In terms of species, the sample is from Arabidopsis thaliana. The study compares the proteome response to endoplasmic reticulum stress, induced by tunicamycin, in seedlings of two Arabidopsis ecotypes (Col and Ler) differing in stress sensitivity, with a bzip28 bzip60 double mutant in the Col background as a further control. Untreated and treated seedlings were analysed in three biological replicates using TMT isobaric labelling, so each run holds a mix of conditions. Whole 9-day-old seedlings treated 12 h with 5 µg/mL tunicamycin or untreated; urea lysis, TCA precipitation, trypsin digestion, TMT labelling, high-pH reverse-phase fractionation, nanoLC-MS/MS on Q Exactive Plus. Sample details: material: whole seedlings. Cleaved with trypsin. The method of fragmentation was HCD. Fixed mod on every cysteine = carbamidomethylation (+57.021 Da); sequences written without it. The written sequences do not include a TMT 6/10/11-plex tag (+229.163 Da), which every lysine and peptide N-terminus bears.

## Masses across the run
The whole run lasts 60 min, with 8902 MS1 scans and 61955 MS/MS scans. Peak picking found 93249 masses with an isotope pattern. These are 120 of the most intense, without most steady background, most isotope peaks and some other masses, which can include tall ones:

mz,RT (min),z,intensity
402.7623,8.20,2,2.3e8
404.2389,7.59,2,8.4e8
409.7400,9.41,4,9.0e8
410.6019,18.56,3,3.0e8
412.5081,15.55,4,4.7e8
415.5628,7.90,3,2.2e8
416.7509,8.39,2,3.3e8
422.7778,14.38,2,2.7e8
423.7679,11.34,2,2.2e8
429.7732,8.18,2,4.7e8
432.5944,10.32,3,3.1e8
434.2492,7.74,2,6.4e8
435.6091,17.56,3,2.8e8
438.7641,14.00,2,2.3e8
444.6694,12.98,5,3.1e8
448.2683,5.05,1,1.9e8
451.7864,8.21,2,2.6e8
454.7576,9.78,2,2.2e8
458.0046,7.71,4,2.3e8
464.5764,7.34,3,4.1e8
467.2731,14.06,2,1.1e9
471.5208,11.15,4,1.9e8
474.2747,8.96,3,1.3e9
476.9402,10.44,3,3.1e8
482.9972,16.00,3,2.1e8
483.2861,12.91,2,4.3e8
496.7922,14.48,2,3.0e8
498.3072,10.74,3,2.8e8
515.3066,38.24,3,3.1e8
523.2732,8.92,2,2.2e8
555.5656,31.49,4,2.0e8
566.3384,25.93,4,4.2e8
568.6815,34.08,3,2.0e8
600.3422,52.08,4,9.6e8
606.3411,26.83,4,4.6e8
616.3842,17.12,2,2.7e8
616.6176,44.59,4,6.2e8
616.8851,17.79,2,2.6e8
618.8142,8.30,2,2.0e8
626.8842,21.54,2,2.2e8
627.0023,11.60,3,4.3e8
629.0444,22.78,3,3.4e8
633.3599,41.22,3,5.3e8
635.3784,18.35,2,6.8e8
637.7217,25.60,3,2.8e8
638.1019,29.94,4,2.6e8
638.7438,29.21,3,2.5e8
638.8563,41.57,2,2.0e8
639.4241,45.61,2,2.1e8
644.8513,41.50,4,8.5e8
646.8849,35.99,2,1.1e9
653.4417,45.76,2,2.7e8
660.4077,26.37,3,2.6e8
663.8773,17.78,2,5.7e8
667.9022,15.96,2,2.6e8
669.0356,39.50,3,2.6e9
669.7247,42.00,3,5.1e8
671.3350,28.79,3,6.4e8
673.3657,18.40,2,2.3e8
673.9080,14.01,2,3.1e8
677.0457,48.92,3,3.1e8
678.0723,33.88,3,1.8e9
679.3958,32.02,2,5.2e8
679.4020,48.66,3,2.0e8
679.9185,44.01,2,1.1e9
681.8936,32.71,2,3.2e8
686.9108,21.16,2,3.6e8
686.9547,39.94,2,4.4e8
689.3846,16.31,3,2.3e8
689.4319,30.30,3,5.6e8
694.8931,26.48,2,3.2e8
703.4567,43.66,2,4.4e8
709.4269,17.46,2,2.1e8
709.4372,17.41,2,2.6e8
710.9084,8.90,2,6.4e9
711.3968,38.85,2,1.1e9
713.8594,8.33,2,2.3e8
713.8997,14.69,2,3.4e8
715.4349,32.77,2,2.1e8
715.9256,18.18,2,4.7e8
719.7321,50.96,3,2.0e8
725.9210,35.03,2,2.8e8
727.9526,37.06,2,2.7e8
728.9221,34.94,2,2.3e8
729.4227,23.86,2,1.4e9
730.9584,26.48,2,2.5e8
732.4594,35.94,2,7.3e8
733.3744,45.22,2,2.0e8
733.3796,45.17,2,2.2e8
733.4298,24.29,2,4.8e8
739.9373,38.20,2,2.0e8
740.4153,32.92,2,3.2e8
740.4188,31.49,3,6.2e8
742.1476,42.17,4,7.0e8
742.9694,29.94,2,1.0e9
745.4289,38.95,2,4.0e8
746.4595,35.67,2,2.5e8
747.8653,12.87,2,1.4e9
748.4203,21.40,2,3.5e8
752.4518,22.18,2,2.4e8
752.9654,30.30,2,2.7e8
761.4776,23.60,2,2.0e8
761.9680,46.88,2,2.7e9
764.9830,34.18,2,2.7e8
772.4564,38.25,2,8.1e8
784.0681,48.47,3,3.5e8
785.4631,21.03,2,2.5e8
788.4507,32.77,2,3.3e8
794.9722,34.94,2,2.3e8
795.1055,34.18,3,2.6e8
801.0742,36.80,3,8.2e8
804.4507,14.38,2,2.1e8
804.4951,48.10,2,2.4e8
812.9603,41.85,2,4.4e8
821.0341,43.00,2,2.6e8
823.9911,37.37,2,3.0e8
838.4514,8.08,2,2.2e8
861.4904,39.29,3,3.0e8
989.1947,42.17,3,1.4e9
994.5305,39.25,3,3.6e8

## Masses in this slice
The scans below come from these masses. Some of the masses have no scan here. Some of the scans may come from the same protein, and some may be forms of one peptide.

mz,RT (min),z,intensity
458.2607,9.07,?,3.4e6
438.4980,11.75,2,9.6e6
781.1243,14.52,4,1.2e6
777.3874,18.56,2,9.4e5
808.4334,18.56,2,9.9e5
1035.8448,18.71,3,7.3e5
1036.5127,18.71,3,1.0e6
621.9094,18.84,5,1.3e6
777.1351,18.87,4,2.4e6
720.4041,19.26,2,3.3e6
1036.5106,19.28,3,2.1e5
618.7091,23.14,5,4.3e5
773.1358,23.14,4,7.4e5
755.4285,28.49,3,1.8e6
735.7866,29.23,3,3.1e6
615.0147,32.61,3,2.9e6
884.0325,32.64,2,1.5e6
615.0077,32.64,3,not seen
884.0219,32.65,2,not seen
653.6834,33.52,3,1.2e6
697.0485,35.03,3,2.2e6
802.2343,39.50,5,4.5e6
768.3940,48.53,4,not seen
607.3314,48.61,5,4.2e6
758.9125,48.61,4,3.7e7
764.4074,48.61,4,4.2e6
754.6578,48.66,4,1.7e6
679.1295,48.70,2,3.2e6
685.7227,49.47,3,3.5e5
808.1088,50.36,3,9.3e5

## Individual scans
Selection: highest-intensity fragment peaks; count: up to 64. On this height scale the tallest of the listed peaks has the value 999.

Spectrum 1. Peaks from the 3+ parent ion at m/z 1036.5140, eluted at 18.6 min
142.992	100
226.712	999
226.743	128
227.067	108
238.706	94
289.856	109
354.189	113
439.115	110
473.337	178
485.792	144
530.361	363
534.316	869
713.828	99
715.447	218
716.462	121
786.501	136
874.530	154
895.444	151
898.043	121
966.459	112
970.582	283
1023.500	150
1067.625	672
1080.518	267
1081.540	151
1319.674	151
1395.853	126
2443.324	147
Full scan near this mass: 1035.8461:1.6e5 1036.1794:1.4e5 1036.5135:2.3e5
Explained peaks:
* 473.34 = y2 +PK
* 530.36 = y3 +G
* 715.45 = y6 +GGA
* 786.50 = y7 +A
* 970.58 = y9 +PS
* 485.79 = y9++
* 1067.63 = y10 +P
* 534.32 = y10++
* 895.44 = b6
* 966.46 = b7 +A
* 1023.50 = b8 +G
* 1080.52 = b9 +G
* 1319.67 = b12 +PAA
* 354.19 = internal PAAGG
* 716.46 = y6 isotope
Best match: MYQGGEAGGPAAGGM[Oxidation]DEDVPPSAGGAGPK selected as M+2
Chance of being right: 90%

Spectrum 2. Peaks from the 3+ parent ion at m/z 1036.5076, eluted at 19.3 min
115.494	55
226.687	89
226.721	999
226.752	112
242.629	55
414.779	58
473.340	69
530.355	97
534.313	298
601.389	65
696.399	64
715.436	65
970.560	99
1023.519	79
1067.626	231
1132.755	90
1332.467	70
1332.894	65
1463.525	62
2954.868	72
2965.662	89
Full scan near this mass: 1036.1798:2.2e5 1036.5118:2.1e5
Explained peaks:
* 473.34 = y2 +PK
* 530.36 = y3 +G
* 601.39 = y4 +A
* 715.44 = y6 +GG
* 970.56 = y9 +PSA
* 1067.63 = y10 +P
* 534.31 = y10++
Best match: MYQGGEAGGPAAGGM[Oxidation]DEDVPPSAGGAGPK selected as M+2
Chance of being right: 30%
Also possible: M[Oxidation]YQGGEAGGPAAGGMDEDVPPSAGGAGPK selected as M+2 25%

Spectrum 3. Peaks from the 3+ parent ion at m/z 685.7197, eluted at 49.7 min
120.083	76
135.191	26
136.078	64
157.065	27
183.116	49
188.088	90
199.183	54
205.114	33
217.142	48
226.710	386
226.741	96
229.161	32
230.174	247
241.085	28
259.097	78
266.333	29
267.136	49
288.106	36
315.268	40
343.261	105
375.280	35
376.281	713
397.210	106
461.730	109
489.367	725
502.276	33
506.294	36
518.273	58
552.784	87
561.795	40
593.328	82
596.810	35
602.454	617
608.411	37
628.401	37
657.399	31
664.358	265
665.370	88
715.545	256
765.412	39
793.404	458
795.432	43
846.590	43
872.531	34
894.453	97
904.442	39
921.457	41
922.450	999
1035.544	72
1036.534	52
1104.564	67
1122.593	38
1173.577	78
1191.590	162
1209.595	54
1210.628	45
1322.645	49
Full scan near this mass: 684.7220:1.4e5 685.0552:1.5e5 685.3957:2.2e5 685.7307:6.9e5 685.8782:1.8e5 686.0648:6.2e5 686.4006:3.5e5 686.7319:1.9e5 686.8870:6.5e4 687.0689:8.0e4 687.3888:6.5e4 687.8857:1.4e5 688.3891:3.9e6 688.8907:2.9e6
Explained peaks:
* 376.28 = y1 +K
* 489.37 = y2 +I
* 602.45 = y3 +L
* 715.55 = y4 +I
* 846.59 = y5 +M
* 506.29 = b2 +EF
* 593.33 = b3 +S
* 664.36 = b4 +A
* 793.40 = b5 +E
* 922.45 = b6 +E
* 1035.54 = b7 +I
* 1122.59 = b8 +S
* 1209.60 = b9 +S
* 904.44 = b6-H2O
* 1104.56 = b8-H2O
* 1191.59 = b9-H2O
* 1322.65 = b10-H2O
* 765.41 = a5
* 894.45 = a6
* 241.09 = internal EE-H2O
* 259.10 = internal EE
* 120.08 = imm F
* 230.17 = cleaved tag
* 665.37 = b4 isotope
* 1036.53 = b7 isotope
Best match: EFSAEEISSMILIK
Chance of being right: 90%

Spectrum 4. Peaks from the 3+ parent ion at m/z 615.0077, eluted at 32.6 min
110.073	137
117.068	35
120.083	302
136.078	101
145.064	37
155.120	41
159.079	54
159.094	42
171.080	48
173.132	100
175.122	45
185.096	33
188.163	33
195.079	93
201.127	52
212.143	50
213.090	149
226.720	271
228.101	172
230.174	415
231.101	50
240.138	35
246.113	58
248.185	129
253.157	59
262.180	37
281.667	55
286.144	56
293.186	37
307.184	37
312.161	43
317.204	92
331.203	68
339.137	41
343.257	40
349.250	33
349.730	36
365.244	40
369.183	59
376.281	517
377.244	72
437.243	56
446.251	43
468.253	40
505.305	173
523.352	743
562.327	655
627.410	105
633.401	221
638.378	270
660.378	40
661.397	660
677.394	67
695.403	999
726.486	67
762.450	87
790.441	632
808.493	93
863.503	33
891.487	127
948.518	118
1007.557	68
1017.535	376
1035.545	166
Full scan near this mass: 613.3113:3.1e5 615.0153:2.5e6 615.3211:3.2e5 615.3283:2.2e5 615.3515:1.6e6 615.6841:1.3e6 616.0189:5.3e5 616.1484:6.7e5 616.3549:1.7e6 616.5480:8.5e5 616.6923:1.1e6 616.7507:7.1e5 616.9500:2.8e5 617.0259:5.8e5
Explained peaks:
* 376.28 = y1 +K
* 523.35 = y2 +F
* 262.18 = y2++
* 638.38 = y3 +D
* 695.40 = y4 +G
* 808.49 = y5 +L
* 377.24 = b1 +F
* 505.31 = b2 +Q
* 562.33 = b3 +G
* 661.40 = b4 +V
* 790.44 = b5 +E
* 891.49 = b6 +T
* 948.52 = b7 +G
* 1035.55 = b8 +S
* 677.39 = y4-H2O
* 1017.54 = b8-H2O
* 349.25 = a1
* 633.40 = a4
* 762.45 = a5
* 863.50 = a6
* 1007.56 = a8
* 117.07 = internal GS-CO
* 145.06 = internal GS
* 159.08 = internal TG
* 173.13 = internal SL-CO
* 201.13 = internal SL
* 213.09 = internal ET-H2O
* 228.10 = internal TGS-H2O
* 231.10 = internal ET
* 246.11 = internal TGS
* 286.14 = internal GVE
* 120.08 = imm F
* 230.17 = cleaved tag
Best match: FQGVETGSLGDFK
Chance of being right: 99%

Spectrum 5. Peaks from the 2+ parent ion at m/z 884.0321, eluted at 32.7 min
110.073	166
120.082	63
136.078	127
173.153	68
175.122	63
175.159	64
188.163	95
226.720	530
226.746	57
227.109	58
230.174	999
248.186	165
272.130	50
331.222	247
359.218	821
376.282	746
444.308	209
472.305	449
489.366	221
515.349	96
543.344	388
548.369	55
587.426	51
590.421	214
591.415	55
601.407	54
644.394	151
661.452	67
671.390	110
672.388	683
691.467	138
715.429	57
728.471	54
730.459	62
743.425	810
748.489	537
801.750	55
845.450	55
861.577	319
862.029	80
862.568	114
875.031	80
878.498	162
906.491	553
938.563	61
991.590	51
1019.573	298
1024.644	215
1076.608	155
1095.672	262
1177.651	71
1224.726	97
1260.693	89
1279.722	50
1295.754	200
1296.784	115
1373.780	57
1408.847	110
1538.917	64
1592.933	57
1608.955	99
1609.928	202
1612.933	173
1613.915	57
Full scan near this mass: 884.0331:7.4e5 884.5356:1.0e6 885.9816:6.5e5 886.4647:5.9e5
Explained peaks:
* 376.28 = y1 +K
* 489.37 = y2 +I
* 590.42 = y3 +T
* 691.47 = y4 +T
* 748.49 = y5 +G
* 861.58 = y6 +L
* 1024.64 = y7 +Y
* 1095.67 = y8 +A
* 1224.73 = y9 +E
* 1295.75 = y10 +A
* 1408.85 = y11 +I
* 359.22 = b1 +E
* 472.31 = b2 +I
* 543.34 = b3 +A
* 672.39 = b4 +E
* 743.43 = b5 +A
* 906.49 = b6 +Y
* 1019.57 = b7 +L
* 1076.61 = b8 +G
* 1177.65 = b9 +T
* 1260.69 = b10-H2O
* 1373.78 = b11-H2O
* 331.22 = a1
* 444.31 = a2
* 515.35 = a3
* 644.39 = a4
* 715.43 = a5
* 878.50 = a6
* 991.59 = a7
* 875.03 = prec-H2O++
* 272.13 = internal AEA
* 136.08 = imm Y
* 230.17 = cleaved tag
* 591.42 = y3 isotope
* 862.57 = y6 isotope
Best match: EIAEAYLGTTIK
Chance of being right: 99%

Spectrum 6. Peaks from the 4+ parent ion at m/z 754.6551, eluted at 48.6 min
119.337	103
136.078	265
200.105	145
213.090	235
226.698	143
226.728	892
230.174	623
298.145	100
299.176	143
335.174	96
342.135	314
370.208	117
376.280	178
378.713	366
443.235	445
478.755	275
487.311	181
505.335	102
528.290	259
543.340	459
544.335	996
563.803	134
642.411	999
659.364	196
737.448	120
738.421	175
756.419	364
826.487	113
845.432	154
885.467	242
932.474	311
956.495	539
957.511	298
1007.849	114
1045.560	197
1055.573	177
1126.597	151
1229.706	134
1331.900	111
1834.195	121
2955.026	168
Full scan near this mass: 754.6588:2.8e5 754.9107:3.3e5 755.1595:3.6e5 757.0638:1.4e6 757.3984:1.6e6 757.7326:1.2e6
Explained peaks:
* 376.28 = y1 +K
* 505.34 = y2 +E
* 659.36 = y4 +GN[Ammonia-loss]
* 845.43 = y6 +GE
* 932.47 = y7 +S
* 1045.56 = y8 +L
* 544.34 = b3 +SIN
* 756.42 = b5 +PD
* 885.47 = b6 +E
* 956.50 = b7 +A
* 1055.57 = b8 +V
* 1126.60 = b9 +A
* 487.31 = y2-H2O
* 738.42 = b5-H2O
* 200.11 = internal GAA
* 299.18 = internal AVQ
* 342.14 = internal PDE
* 370.21 = internal AAVQ
* 136.08 = imm Y
* 230.17 = cleaved tag
* 957.51 = b7 isotope
Best match: SINPDEAVAYGAAVQAAILSGEGN[Ammonia-loss]EK
Chance of being right: 75%

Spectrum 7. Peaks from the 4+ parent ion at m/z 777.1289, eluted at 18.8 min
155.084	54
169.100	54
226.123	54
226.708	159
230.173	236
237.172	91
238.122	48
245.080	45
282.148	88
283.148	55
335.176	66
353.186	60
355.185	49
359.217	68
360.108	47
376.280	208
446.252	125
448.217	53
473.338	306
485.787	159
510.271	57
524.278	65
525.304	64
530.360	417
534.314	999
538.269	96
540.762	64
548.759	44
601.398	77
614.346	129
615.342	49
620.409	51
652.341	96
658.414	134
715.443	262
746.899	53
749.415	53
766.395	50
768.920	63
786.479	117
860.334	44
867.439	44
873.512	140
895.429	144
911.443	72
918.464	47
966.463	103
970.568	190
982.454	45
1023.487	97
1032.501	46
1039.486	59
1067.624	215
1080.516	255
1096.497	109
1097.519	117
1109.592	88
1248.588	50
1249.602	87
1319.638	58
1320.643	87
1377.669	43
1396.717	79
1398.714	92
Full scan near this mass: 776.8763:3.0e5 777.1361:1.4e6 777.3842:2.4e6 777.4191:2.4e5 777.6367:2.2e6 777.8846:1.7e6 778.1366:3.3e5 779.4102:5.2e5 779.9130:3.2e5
Explained peaks:
* 376.28 = y1 +K
* 473.34 = y2 +P
* 237.17 = y2++
* 530.36 = y3 +G
* 601.40 = y4 +A
* 658.41 = y5 +G
* 715.44 = y6 +G
* 786.48 = y7 +A
* 873.51 = y8 +S
* 970.57 = y9 +P
* 485.79 = y9++
* 1067.62 = y10 +P
* 534.31 = y10++
* 524.28 = b2 +MY
* 652.34 = b3 +Q
* 766.40 = b5 +GG
* 895.43 = b6 +E
* 966.46 = b7 +A
* 1023.49 = b8 +G
* 1080.52 = b9 +G
* 1248.59 = b11 +PA
* 1319.64 = b12 +A
* 525.30 = y10-H2O++
* 1097.52 = y23-NH3++
* 867.44 = a6
* 155.08 = internal GP
* 169.10 = internal PA
* 226.12 = internal GPA
* 245.08 = internal DE
* 282.15 = internal PPS
* 283.15 = internal AGGP
* 353.19 = internal PPSA
* 360.11 = internal DED
* 230.17 = cleaved tag
* 1320.64 = b12 isotope
Best match: MYQGGEAGGPAAGGM[Oxidation]DEDVPPSAGGAGPK
Chance of being right: 99%

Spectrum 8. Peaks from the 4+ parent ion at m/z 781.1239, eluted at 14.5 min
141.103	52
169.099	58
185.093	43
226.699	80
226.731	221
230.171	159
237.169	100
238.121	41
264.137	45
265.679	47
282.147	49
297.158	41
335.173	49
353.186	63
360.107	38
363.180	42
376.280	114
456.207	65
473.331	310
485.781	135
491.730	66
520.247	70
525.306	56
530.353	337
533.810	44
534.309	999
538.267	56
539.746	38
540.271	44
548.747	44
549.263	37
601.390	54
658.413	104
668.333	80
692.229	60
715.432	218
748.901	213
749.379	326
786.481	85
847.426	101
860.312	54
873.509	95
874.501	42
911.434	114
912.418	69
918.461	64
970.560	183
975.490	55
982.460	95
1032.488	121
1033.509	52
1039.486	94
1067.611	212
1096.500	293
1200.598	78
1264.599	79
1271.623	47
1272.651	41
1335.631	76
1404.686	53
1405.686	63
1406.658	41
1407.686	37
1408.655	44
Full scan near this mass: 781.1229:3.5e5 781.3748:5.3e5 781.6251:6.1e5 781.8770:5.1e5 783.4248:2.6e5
Against scan 7, the neutral mass is about 15.98 Da heavier. Shared peaks include scan 7's y5, y6, y7, y8, y9, y9++, y10 and y10++. Shifted by that mass: that scan's b2 to 540.27, b3 to 668.33, b7 to 982.46, b8 to 1039.49, b9 to 1096.50.
Explained peaks:
* 376.28 = y1 +K
* 473.33 = y2 +P
* 237.17 = y2++
* 530.35 = y3 +G
* 265.68 = y3++
* 601.39 = y4 +A
* 658.41 = y5 +G
* 715.43 = y6 +G
* 786.48 = y7 +A
* 873.51 = y8 +S
* 970.56 = y9 +P
* 485.78 = y9++
* 1067.61 = y10 +P
* 534.31 = y10++
* 540.27 = b2 +M[Oxidation]Y
* 668.33 = b3 +Q
* 982.46 = b7
* 1039.49 = b8 +G
* 1096.50 = b9 +G
* 1264.60 = b11 +PA
* 1335.63 = b12 +A
* 525.31 = y10-H2O++
* 1033.51 = y21-NH3++
* 847.43 = b6-CH4SO
* 918.46 = b7-CH4SO
* 975.49 = b8-CH4SO
* 1032.49 = b9-CH4SO
* 1200.60 = b11-CH4SO
* 1271.62 = b12-CH4SO
* 141.10 = internal PA-CO
* 169.10 = internal PA
* 185.09 = internal PS
* 264.14 = internal PPS-H2O
* 282.15 = internal PPS
* 297.16 = internal GPAA
* 353.19 = internal PPSA
* 360.11 = internal DED
* 230.17 = cleaved tag
* 874.50 = y8 isotope
Best match: M[Oxidation]YQGGEAGGPAAGGM[Oxidation]DEDVPPSAGGAGPK
Chance of being right: 90%

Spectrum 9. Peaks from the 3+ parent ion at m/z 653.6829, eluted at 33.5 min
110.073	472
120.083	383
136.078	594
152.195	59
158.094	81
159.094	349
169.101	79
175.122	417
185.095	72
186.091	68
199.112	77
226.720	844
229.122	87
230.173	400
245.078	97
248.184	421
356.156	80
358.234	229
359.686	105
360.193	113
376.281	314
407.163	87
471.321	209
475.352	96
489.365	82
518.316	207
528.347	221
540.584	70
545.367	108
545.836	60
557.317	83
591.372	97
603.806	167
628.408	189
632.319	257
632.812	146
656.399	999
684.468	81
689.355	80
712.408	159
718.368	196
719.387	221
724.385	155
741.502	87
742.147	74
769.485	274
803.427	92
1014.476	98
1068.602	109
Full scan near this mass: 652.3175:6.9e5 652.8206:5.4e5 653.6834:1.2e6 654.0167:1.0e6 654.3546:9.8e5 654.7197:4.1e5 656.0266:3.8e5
Explained peaks:
* 175.12 = y1 +R
* 718.37 = y6
* 359.69 = y6++
* 358.23 = b1 +Q
* 471.32 = b2 +L
* 528.35 = b3 +G
* 656.40 = b4 +Q
* 769.49 = b5 +L
* 158.09 = y1-NH3
* 557.32 = y5-CH4SO
* 628.41 = a4
* 741.50 = a5
* 230.17 = cleaved tag
Best match: QLGQLLDEDPALM[Oxidation]DR
Chance of being right: 99%

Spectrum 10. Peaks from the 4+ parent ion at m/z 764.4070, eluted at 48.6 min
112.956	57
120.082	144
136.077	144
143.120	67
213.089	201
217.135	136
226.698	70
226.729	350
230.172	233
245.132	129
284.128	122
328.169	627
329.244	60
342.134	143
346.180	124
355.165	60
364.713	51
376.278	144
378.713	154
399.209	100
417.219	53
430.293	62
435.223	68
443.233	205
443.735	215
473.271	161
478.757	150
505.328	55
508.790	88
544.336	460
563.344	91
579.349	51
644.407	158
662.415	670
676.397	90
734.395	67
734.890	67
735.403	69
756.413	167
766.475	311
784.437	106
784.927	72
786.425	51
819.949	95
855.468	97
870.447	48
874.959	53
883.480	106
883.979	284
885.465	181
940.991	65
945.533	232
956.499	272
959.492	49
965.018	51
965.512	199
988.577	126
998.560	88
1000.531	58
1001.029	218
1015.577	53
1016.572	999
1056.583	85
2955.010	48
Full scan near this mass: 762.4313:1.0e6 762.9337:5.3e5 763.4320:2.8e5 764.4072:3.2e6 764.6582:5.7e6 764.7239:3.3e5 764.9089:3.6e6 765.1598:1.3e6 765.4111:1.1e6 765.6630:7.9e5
Explained peaks:
* 376.28 = y1 +K
* 505.33 = y2 +E
* 676.40 = y4 +GN
* 734.40 = y12++
* 883.48 = y16++
* 965.02 = y17++ +Y
* 1000.53 = y18++ +A
* 430.29 = b2 +SI
* 544.34 = b3 +N
* 756.41 = b5 +PD
* 885.47 = b6 +E
* 956.50 = b7 +A
* 874.96 = y16-NH3++
* 136.08 = imm Y
* 230.17 = cleaved tag
* 734.89 = y12++ isotope
* 735.40 = y12++ 2nd isotope
Best match: SINPDEAVAYGAAVQAAILSGEGNEK with a sodium ion in place of a proton (+21.982 Da) (unlocalised)
Chance of being right: 40%

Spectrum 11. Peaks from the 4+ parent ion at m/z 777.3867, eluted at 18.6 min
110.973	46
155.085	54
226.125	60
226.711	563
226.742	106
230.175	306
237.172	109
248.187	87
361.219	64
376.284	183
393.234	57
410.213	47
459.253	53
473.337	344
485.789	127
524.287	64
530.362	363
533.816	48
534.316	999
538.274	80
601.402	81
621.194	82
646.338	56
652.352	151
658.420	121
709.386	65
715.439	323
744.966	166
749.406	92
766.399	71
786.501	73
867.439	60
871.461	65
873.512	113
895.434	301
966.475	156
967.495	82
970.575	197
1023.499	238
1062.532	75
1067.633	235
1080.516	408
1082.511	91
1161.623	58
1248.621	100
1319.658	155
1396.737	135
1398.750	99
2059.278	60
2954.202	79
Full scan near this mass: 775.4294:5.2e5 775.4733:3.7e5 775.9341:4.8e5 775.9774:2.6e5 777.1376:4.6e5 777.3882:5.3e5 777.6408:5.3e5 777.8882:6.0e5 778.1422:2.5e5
Explained peaks:
* 376.28 = y1 +K
* 473.34 = y2 +P
* 237.17 = y2++
* 530.36 = y3 +G
* 601.40 = y4 +A
* 658.42 = y5 +G
* 715.44 = y6 +G
* 786.50 = y7 +A
* 873.51 = y8 +S
* 970.58 = y9 +P
* 485.79 = y9++
* 1067.63 = y10 +P
* 534.32 = y10++
* 361.22 = b1 +M
* 524.29 = b2 +Y
* 652.35 = b3 +Q
* 709.39 = b4 +G
* 766.40 = b5 +G
* 895.43 = b6 +E
* 966.48 = b7 +A
* 1023.50 = b8 +G
* 1080.52 = b9 +G
* 1248.62 = b11 +PA
* 1319.66 = b12 +A
* 1062.53 = b9-H2O
* 867.44 = a6
* 155.09 = internal GP
* 226.13 = internal GPA
* 410.21 = internal PPSAG
* 230.18 = cleaved tag
* 967.50 = b7 isotope
Best match: MYQGGEAGGPAAGGM[Oxidation]DEDVPPSAGGAGPK selected as M+1
Chance of being right: 99%

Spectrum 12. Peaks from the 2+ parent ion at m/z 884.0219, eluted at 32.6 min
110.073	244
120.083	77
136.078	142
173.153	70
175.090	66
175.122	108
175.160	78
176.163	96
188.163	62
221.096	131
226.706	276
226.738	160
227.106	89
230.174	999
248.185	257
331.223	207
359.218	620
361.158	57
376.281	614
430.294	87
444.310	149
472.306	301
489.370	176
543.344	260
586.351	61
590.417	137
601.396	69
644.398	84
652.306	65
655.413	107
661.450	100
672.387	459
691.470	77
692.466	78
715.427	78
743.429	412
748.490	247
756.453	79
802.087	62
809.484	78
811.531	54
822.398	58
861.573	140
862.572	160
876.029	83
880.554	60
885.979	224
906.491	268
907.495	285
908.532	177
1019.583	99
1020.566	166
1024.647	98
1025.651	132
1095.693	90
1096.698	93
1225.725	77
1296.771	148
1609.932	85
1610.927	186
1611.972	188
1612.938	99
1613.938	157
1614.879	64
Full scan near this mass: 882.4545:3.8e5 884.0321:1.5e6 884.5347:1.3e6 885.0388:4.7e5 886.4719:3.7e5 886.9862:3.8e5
Same precursor as scan 5 and at about the same time. Shared peaks include scan 5's y1, y2, y3, y4, y5, y6, y7 and y8.
Explained peaks:
* 376.28 = y1 +K
* 489.37 = y2 +I
* 590.42 = y3 +T
* 691.47 = y4 +T
* 748.49 = y5 +G
* 861.57 = y6 +L
* 1024.65 = y7 +Y
* 1095.69 = y8 +A
* 359.22 = b1 +E
* 472.31 = b2 +I
* 543.34 = b3 +A
* 672.39 = b4 +E
* 743.43 = b5 +A
* 906.49 = b6 +Y
* 1019.58 = b7 +L
* 331.22 = a1
* 444.31 = a2
* 644.40 = a4
* 715.43 = a5
* 136.08 = imm Y
* 230.17 = cleaved tag
* 907.50 = b6 isotope
* 1096.70 = y8 isotope
Best match: EIAEAYLGTTIK
Chance of being right: 90%

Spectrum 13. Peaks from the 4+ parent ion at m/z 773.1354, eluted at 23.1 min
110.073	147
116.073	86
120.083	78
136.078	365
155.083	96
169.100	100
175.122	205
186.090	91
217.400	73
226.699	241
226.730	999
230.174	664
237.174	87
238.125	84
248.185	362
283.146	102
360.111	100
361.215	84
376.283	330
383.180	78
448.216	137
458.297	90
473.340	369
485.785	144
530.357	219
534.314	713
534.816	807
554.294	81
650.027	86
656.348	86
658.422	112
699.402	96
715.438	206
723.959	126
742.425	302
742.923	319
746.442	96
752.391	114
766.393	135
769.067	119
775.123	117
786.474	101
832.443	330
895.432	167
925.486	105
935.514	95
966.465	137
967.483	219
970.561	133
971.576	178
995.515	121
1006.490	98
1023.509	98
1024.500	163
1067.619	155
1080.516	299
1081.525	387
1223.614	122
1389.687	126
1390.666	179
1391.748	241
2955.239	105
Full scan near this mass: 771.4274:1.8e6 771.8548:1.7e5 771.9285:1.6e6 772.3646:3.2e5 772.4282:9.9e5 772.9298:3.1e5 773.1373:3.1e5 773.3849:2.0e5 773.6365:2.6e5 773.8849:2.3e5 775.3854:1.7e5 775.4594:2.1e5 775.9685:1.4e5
Against scan 7, the neutral mass is about 15.97 Da lighter. Recurring here: that scan's y3, y5, y6, y7, y9, y9++, y10 and y10++.
Explained peaks:
* 376.28 = y1 +K
* 473.34 = y2 +P
* 237.17 = y2++
* 530.36 = y3 +G
* 658.42 = y5 +GA
* 715.44 = y6 +G
* 786.47 = y7 +A
* 970.56 = y9 +PS
* 485.79 = y9++
* 1067.62 = y10 +P
* 534.31 = y10++
* 361.22 = b1 +M
* 766.39 = b5
* 895.43 = b6 +E
* 966.47 = b7 +A
* 1023.51 = b8 +G
* 1080.52 = b9 +G
* 1006.49 = b8-NH3
* 186.09 = internal AGG
* 283.15 = internal AGGP
* 360.11 = internal DED
* 136.08 = imm Y
* 230.17 = cleaved tag
* 534.82 = y10++ isotope
* 1081.53 = b9 isotope
Best match: MYQGGEAGGPAAGGMDEDVPPSAGGAGPK
Chance of being right: 99%

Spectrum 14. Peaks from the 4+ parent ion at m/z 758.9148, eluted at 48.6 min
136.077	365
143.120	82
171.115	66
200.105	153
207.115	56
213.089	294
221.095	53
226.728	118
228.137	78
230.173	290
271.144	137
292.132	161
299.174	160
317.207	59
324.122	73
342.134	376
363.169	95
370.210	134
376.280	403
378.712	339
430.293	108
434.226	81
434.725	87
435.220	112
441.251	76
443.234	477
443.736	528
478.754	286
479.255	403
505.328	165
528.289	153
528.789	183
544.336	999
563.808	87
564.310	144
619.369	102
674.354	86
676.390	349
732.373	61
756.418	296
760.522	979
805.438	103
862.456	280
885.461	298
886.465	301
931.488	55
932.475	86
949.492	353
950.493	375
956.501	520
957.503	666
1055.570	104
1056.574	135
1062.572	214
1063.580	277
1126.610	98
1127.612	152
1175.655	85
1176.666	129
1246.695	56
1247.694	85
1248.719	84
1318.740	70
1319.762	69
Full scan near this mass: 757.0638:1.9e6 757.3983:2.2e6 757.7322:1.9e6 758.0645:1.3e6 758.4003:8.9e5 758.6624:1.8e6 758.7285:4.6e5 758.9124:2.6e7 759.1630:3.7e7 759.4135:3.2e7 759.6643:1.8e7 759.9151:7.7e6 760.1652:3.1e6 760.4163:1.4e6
Explained peaks:
* 376.28 = y1 +K
* 505.33 = y2 +E
* 619.37 = y3 +N
* 676.39 = y4 +G
* 805.44 = y5 +E
* 862.46 = y6 +G
* 949.49 = y7 +S
* 1062.57 = y8 +L
* 1175.66 = y9 +I
* 1246.70 = y10 +A
* 317.21 = b1 +S
* 430.29 = b2 +I
* 544.34 = b3 +N
* 756.42 = b5 +PD
* 885.46 = b6 +E
* 956.50 = b7 +A
* 1055.57 = b8 +V
* 1126.61 = b9 +A
* 931.49 = y7-H2O
* 200.11 = internal GAA
* 271.14 = internal QAA
* 292.13 = internal AYG
* 299.17 = internal AVQ
* 324.12 = internal PDE-H2O
* 342.13 = internal PDE
* 363.17 = internal AYGA
* 370.21 = internal AAVQ
* 136.08 = imm Y
* 230.17 = cleaved tag
* 886.47 = b6 isotope
* 950.49 = y7 isotope
* 1056.57 = b8 isotope
* 1063.58 = y8 isotope
* 1247.69 = y10 isotope
Best match: SINPDEAVAYGAAVQAAILSGEGNEK
Chance of being right: 99%

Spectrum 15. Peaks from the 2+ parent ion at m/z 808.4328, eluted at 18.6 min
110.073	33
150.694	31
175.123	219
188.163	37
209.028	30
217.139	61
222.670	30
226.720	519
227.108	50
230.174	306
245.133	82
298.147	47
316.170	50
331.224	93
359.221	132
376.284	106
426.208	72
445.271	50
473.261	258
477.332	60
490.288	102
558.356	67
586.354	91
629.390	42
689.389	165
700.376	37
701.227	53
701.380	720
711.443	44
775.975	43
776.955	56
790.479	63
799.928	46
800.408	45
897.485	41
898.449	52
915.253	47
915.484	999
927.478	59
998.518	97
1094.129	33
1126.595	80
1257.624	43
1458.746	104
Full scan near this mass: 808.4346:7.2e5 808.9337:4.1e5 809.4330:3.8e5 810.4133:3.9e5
Explained peaks:
* 175.12 = y1 +R
* 490.29 = y4 +PFA
* 689.39 = y6 +AQ
* 915.48 = y8 +PE
* 359.22 = b1 +E
* 473.26 = b2 +N
* 586.35 = b3 +I
* 701.38 = b4 +D
* 927.48 = b6 +PE
* 998.52 = b7 +A
* 1126.60 = b8 +Q
* 800.41 = y7-H2O
* 897.49 = y8-H2O
* 898.45 = y8-NH3
* 331.22 = a1
* 445.27 = a2
* 558.36 = a3
* 799.93 = prec-NH3++
* 217.14 = internal PF-CO
* 227.11 = internal PE
* 245.13 = internal PF
* 298.15 = internal PEA
* 316.17 = internal PFA
* 426.21 = internal PEAQ
* 230.17 = cleaved tag
Best match: ENIDPEAQPFAR
Chance of being right: 99%

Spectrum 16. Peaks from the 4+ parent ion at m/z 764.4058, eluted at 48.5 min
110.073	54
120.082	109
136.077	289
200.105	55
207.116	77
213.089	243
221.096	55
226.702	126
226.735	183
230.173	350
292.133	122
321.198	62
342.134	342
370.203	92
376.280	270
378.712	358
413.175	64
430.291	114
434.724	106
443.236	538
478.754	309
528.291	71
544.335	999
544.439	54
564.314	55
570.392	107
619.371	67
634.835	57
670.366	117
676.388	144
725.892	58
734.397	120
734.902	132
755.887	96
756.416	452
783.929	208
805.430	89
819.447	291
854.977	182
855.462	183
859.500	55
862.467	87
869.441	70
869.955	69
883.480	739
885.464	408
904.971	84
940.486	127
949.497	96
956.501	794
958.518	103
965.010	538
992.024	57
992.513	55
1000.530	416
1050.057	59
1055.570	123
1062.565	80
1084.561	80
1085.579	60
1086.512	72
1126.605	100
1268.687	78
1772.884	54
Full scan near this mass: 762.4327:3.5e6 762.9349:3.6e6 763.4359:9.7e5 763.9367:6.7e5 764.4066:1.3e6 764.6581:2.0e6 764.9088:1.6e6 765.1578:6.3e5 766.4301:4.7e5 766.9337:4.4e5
Explained peaks: -
Best match: unknown

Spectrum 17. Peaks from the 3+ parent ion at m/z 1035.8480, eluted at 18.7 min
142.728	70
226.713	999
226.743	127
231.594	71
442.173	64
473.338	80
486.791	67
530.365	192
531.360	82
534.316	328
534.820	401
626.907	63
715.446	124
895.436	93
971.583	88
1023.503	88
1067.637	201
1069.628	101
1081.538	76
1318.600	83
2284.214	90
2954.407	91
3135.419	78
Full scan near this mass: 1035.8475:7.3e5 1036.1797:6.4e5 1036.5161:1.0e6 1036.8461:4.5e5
The same neutral mass as scan 7, at another charge and at about the same time. Recurring here: scan 7's b6, b8, y2, y3, y6, y10 and y10++.
Explained peaks:
* 473.34 = y2 +PK
* 530.37 = y3 +G
* 715.45 = y6 +GGA
* 1067.64 = y10
* 534.32 = y10++
* 895.44 = b6
* 1023.50 = b8 +AG
* 531.36 = y3 isotope
* 534.82 = y10++ isotope
Best match: MYQGGEAGGPAAGGM[Oxidation]DEDVPPSAGGAGPK
Chance of being right: 60%

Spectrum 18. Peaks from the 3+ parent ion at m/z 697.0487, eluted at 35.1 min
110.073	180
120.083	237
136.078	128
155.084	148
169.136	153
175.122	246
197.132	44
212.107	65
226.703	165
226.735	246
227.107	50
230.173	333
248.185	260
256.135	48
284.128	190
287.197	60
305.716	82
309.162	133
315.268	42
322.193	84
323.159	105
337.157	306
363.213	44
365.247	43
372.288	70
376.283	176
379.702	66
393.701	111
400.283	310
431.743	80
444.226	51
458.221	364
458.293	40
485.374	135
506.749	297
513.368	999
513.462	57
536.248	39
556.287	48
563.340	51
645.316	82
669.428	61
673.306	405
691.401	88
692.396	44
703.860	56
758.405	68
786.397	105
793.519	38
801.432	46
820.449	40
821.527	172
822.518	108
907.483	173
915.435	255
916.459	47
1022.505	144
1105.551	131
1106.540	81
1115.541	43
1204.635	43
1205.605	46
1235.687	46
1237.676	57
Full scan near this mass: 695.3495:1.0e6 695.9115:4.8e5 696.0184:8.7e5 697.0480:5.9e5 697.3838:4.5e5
Explained peaks:
* 175.12 = y1 +R
* 322.19 = y2 +F
* 563.34 = y4 +QI
* 691.40 = y5 +Q
* 820.45 = y6 +E
* 907.48 = y7 +S
* 1022.51 = y8 +D
* 287.20 = b1 +G
* 400.28 = b2 +L
* 513.37 = b3 +L
* 821.53 = b6 +PPN
* 1105.55 = y9-CH4SO
* 372.29 = a2
* 485.37 = a3
* 793.52 = a6
* 309.16 = internal PPN
* 458.22 = internal PNVM[Oxidation]
* 120.08 = imm F
* 230.17 = cleaved tag
* 692.40 = y5 isotope
* 822.52 = b6 isotope
* 1106.54 = y9-CH4SO isotope
Best match: GLLPPNVM[Oxidation]DSEQQIFR
Chance of being right: 99%

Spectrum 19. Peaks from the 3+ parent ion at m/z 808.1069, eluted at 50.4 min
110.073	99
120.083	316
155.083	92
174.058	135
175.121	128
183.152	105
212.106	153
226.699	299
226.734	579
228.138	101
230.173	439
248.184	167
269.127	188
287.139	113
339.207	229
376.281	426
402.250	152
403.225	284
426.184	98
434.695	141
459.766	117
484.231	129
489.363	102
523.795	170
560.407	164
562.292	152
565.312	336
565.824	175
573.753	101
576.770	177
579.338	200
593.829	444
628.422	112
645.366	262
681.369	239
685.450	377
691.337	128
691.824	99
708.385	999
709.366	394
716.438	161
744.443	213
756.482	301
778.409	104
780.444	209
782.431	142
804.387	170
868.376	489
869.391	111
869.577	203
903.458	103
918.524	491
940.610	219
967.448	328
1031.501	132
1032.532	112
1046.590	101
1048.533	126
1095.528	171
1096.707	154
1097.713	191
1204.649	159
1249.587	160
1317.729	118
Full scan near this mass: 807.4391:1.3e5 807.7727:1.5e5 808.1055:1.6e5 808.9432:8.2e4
Explained peaks:
* 175.12 = y1 +R
* 402.25 = y4 +GAV
* 628.42 = y6 +LL
* 685.45 = y7 +G
* 756.48 = y8 +A
* 869.58 = y9 +I
* 940.61 = y10 +A
* 1096.71 = y12 +GV
* 868.38 = b5
* 967.45 = b6 +V
* 1095.53 = b7 +Q
* 804.39 = b5-CH4SO
* 903.46 = b6-CH4SO
* 1031.50 = b7-CH4SO
* 228.14 = internal AGV
* 269.13 = internal QGT-H2O
* 287.14 = internal QGT
* 120.08 = imm F
* 230.17 = cleaved tag
* 869.39 = b5 isotope
* 1097.71 = y12 isotope
Best match: M[Oxidation]FNDDVQGTAGVAIAGLLGAVR selected as M+2
Chance of being right: 95%

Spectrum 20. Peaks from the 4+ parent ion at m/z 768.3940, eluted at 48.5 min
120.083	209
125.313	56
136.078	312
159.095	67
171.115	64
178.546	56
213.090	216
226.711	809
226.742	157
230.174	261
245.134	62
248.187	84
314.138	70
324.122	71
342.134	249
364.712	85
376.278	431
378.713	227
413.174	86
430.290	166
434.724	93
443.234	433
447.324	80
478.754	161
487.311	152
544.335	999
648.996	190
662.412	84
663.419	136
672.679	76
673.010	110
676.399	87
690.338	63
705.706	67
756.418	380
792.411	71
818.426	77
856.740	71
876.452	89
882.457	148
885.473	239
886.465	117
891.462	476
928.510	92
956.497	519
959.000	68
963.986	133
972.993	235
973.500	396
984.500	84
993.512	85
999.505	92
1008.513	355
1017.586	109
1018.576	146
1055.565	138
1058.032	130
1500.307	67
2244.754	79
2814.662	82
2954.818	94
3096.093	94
Explained peaks:
* 376.28 = y1 +K
* 676.40 = y4 +GNE
* 891.46 = y16++
* 972.99 = y17++ +Y
* 1008.51 = y18++ +A
* 1058.03 = y19++ +V
* 430.29 = b2 +SI
* 544.34 = b3 +N
* 756.42 = b5 +PD
* 885.47 = b6 +E
* 956.50 = b7 +A
* 1055.57 = b8 +V
* 487.31 = y2-H2O
* 818.43 = y14-H2O++
* 882.46 = y16-H2O++
* 963.99 = y17-H2O++
* 999.51 = y18-H2O++
* 928.51 = a7
* 171.12 = internal AV
* 213.09 = internal PD
* 324.12 = internal PDE-H2O
* 342.13 = internal PDE
* 413.17 = internal PDEA
* 136.08 = imm Y
* 230.17 = cleaved tag
* 886.47 = b6 isotope
* 973.50 = y17++ isotope
Best match: SINPDEAVAYGAAVQAAILSGEGNEK with a calcium ion in place of two protons (+37.947 Da); the site is not settled
Chance of being right: 40%

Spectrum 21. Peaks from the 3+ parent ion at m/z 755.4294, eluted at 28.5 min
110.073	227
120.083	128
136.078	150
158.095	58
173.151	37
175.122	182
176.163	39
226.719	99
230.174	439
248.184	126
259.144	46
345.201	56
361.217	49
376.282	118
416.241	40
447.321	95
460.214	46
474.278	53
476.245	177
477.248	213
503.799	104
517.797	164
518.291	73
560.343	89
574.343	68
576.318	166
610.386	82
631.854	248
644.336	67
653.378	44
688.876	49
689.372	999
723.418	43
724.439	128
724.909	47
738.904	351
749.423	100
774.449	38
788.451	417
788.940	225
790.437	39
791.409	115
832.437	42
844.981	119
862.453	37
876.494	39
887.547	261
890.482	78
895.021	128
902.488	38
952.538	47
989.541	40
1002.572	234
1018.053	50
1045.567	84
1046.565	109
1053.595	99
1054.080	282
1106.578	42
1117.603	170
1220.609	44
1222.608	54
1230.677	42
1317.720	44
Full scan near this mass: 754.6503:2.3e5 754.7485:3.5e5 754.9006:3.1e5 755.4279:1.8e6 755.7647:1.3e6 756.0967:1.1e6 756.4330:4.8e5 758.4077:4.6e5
Explained peaks:
* 175.12 = y1 +R
* 477.25 = y5
* 576.32 = y6 +V
* 345.20 = y7++ +L
* 887.55 = y9 +VV
* 1002.57 = y10 +D
* 1117.60 = y11 +D
* 1230.68 = y12 +I
* 1317.72 = y13 +S
* 895.02 = y15++ +KN
* 952.54 = y16++ +D
* 361.22 = b1 +M
* 476.25 = b2 +D
* 474.28 = b4++ +KN
* 517.80 = b5++ +S
* 574.34 = b6++ +I
* 631.85 = b7++ +D
* 689.37 = b8++ +D
* 738.90 = b9++ +V
* 844.98 = b11++ +VL
* 1045.57 = b16++
* 158.10 = y1-NH3
* 259.14 = y2-NH3
* 749.42 = prec-H2O+++
* 230.17 = cleaved tag
* 518.29 = b5++ isotope
Best match: MDKNSIDDVVLVGGSTR
Chance of being right: 99%

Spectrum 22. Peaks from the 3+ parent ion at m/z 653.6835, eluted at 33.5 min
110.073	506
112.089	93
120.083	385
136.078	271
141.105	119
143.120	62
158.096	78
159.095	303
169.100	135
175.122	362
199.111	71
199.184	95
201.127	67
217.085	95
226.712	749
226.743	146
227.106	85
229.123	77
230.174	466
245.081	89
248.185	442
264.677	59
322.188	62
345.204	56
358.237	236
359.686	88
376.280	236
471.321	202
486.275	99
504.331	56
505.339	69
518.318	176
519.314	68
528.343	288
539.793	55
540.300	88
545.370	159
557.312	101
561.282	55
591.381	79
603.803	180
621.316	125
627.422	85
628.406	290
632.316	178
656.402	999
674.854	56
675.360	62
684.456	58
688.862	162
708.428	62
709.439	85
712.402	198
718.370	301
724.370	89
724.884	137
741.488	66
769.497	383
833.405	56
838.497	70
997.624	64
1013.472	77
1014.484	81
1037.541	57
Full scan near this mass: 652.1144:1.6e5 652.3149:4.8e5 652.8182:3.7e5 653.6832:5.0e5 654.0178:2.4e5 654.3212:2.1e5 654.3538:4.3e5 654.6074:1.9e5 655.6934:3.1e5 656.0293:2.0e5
Same precursor as scan 9 and at about the same time. Shared peaks include that scan's b1, b2, b3, b4, b5, y1, y6 and y6++.
Explained peaks:
* 175.12 = y1 +R
* 621.32 = y5
* 718.37 = y6 +P
* 359.69 = y6++
* 833.41 = y7 +D
* 358.24 = b1 +Q
* 471.32 = b2 +L
* 528.34 = b3 +G
* 656.40 = b4 +Q
* 769.50 = b5 +L
* 997.62 = b7 +LD
* 158.10 = y1-NH3
* 486.28 = y4-CH4SO
* 557.31 = y5-CH4SO
* 1013.47 = y9-CH4SO
* 628.41 = a4
* 741.49 = a5
* 112.09 = imm R-NH3
* 230.17 = cleaved tag
* 1014.48 = y9-CH4SO isotope
Best match: QLGQLLDEDPALM[Oxidation]DR
Chance of being right: 99%

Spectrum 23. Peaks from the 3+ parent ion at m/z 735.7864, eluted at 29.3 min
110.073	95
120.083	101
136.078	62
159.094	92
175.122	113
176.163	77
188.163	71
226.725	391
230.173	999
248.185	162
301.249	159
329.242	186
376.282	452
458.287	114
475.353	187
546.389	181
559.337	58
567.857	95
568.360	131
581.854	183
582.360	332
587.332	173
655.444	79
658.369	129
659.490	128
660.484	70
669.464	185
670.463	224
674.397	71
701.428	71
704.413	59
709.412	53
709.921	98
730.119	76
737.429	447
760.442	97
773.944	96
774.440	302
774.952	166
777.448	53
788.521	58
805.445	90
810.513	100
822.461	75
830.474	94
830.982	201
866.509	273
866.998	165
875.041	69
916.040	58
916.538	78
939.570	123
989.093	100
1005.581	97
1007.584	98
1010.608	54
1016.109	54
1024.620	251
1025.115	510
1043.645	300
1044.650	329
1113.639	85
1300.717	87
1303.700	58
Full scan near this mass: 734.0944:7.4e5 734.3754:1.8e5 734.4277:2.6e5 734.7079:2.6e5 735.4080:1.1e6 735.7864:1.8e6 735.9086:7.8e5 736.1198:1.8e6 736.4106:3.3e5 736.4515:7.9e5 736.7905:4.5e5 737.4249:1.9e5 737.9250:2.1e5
Explained peaks:
* 376.28 = y1 +K
* 475.35 = y2 +V
* 546.39 = y3 +A
* 788.52 = y5 +EL
* 1043.65 = y8 +PSA
* 329.24 = b1 +V
* 458.29 = b2 +E
* 587.33 = b3 +E
* 658.37 = b4 +A
* 805.45 = b5 +F
* 581.85 = b6++ +K
* 709.41 = b9++ +PSA
* 773.94 = b10++ +E
* 830.47 = b11++ +L
* 301.25 = a1
* 559.34 = a3
* 777.45 = a5
* 730.12 = prec-NH3+++
* 120.08 = imm F
* 230.17 = cleaved tag
* 1044.65 = y8 isotope
Best match: VEEAFKPSAELAVK
Chance of being right: 99%

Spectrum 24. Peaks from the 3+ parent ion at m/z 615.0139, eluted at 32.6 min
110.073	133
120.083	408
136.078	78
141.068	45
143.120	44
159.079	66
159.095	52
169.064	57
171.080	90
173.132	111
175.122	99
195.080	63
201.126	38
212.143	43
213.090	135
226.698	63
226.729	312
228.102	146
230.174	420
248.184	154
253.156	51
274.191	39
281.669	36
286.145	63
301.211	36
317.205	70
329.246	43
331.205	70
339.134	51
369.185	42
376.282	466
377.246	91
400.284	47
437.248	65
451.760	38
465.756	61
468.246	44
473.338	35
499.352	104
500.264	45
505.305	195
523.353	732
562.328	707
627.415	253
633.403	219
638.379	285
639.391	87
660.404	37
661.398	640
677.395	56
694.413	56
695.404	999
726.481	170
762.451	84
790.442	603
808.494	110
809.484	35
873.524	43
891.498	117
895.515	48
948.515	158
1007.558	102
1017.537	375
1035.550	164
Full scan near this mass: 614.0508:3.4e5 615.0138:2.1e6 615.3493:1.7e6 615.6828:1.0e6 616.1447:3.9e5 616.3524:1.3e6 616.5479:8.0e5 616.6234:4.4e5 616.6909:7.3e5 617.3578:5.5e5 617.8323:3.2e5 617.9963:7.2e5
The same precursor as scan 4 and at about the same time. Shared peaks include scan 4's b6, b7, b8, y1, y2, y3, y4 and y5.
Explained peaks:
* 376.28 = y1 +K
* 523.35 = y2 +F
* 638.38 = y3 +D
* 695.40 = y4 +G
* 808.49 = y5 +L
* 377.25 = b1 +F
* 505.31 = b2 +Q
* 562.33 = b3 +G
* 661.40 = b4 +V
* 790.44 = b5 +E
* 891.50 = b6 +T
* 948.52 = b7 +G
* 1035.55 = b8 +S
* 677.40 = y4-H2O
* 1017.54 = b8-H2O
* 633.40 = a4
* 762.45 = a5
* 1007.56 = a8
* 141.07 = internal TG-H2O
* 159.08 = internal TG
* 173.13 = internal SL-CO
* 201.13 = internal SL
* 286.15 = internal GVE
* 120.08 = imm F
* 230.17 = cleaved tag
* 639.39 = y3 isotope
* 809.48 = y5 isotope
Best match: FQGVETGSLGDFK
Chance of being right: 99%

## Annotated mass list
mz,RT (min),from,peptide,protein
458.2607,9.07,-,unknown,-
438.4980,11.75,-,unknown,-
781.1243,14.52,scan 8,M[Oxidation]YQGGEAGGPAAGGM[Oxidation]DEDVPPSAGGAGPK,HSP70-3
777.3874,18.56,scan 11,MYQGGEAGGPAAGGM[Oxidation]DEDVPPSAGGAGPK selected as M+1,HSP70-3
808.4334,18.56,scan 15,ENIDPEAQPFAR,NAD-ME1
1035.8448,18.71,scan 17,MYQGGEAGGPAAGGM[Oxidation]DEDVPPSAGGAGPK (uncertain),"HSP70-3, if the peptide is right"
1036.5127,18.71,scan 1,MYQGGEAGGPAAGGM[Oxidation]DEDVPPSAGGAGPK selected as M+2,HSP70-3
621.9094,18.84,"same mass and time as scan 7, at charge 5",MYQGGEAGGPAAGGM[Oxidation]DEDVPPSAGGAGPK,HSP70-3
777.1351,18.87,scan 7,MYQGGEAGGPAAGGM[Oxidation]DEDVPPSAGGAGPK,HSP70-3
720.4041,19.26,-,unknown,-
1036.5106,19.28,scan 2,MYQGGEAGGPAAGGM[Oxidation]DEDVPPSAGGAGPK selected as M+2 (only a guess),"HSP70-3, if the peptide is right"
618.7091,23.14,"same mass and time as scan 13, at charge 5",MYQGGEAGGPAAGGMDEDVPPSAGGAGPK,HSP70-3
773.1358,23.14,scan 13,MYQGGEAGGPAAGGMDEDVPPSAGGAGPK,HSP70-3
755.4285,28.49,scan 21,MDKNSIDDVVLVGGSTR,HSP70-3
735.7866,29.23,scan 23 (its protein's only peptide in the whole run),VEEAFKPSAELAVK,At4g12130 (rests on one peptide)
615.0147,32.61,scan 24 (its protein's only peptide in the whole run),FQGVETGSLGDFK,Mitochondrial glycoprotein family protein (A0A1P8AZU6) (rests on one peptide)
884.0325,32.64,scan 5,EIAEAYLGTTIK,HSP70-3
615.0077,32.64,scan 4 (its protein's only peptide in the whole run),FQGVETGSLGDFK,Mitochondrial glycoprotein family protein (A0A1P8AZU6) (rests on one peptide)
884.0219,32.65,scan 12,EIAEAYLGTTIK,HSP70-3
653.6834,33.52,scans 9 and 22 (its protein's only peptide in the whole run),QLGQLLDEDPALM[Oxidation]DR,DRP1E (rests on one peptide)
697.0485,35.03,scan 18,GLLPPNVM[Oxidation]DSEQQIFR,NAD-ME1
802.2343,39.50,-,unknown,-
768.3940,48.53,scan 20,SINPDEAVAYGAAVQAAILSGEGNEK with a calcium ion in place of two protons (+37.947 Da); the site is not settled (only a guess),"HSP70-3 (or a close relative), if the peptide is right"
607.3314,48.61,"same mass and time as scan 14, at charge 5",SINPDEAVAYGAAVQAAILSGEGNEK,HSP70-3 (or a close relative)
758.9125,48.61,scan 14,SINPDEAVAYGAAVQAAILSGEGNEK,HSP70-3 (or a close relative)
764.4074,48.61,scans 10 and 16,SINPDEAVAYGAAVQAAILSGEGNEK + a sodium ion in place of a proton (+21.982 Da) (site open) (only a guess),"HSP70-3 (or a close relative), if the peptide is right"
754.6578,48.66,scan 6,SINPDEAVAYGAAVQAAILSGEGN[Ammonia-loss]EK (uncertain),"HSP70-3 (or a close relative), if the peptide is right"
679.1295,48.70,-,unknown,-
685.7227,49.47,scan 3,EFSAEEISSMILIK,HSP70-3
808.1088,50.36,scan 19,M[Oxidation]FNDDVQGTAGVAIAGLLGAVR selected as M+2,NAD-ME1

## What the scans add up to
- Scans 1, 3, 5, 7, 8, 11, 12, 13, 14 and 21: 5 peptides of Heat shock 70 kDa protein 3 (HSP70-3, O65719). These scans cover residues 117-130, 133-144, 332-348, 368-393 and 616-644 of its 649 residues. 1 of the peptides could also come from a close relative. Scans 2, 6, 10, 17 and 20 may belong here too.
- Scans 15, 18 and 19: 3 peptides of NAD-dependent malic enzyme 1, mitochondrial (NAD-ME1, Q9SIU0). These scans cover residues 73-88, 305-326 and 392-403 of its 623 residues.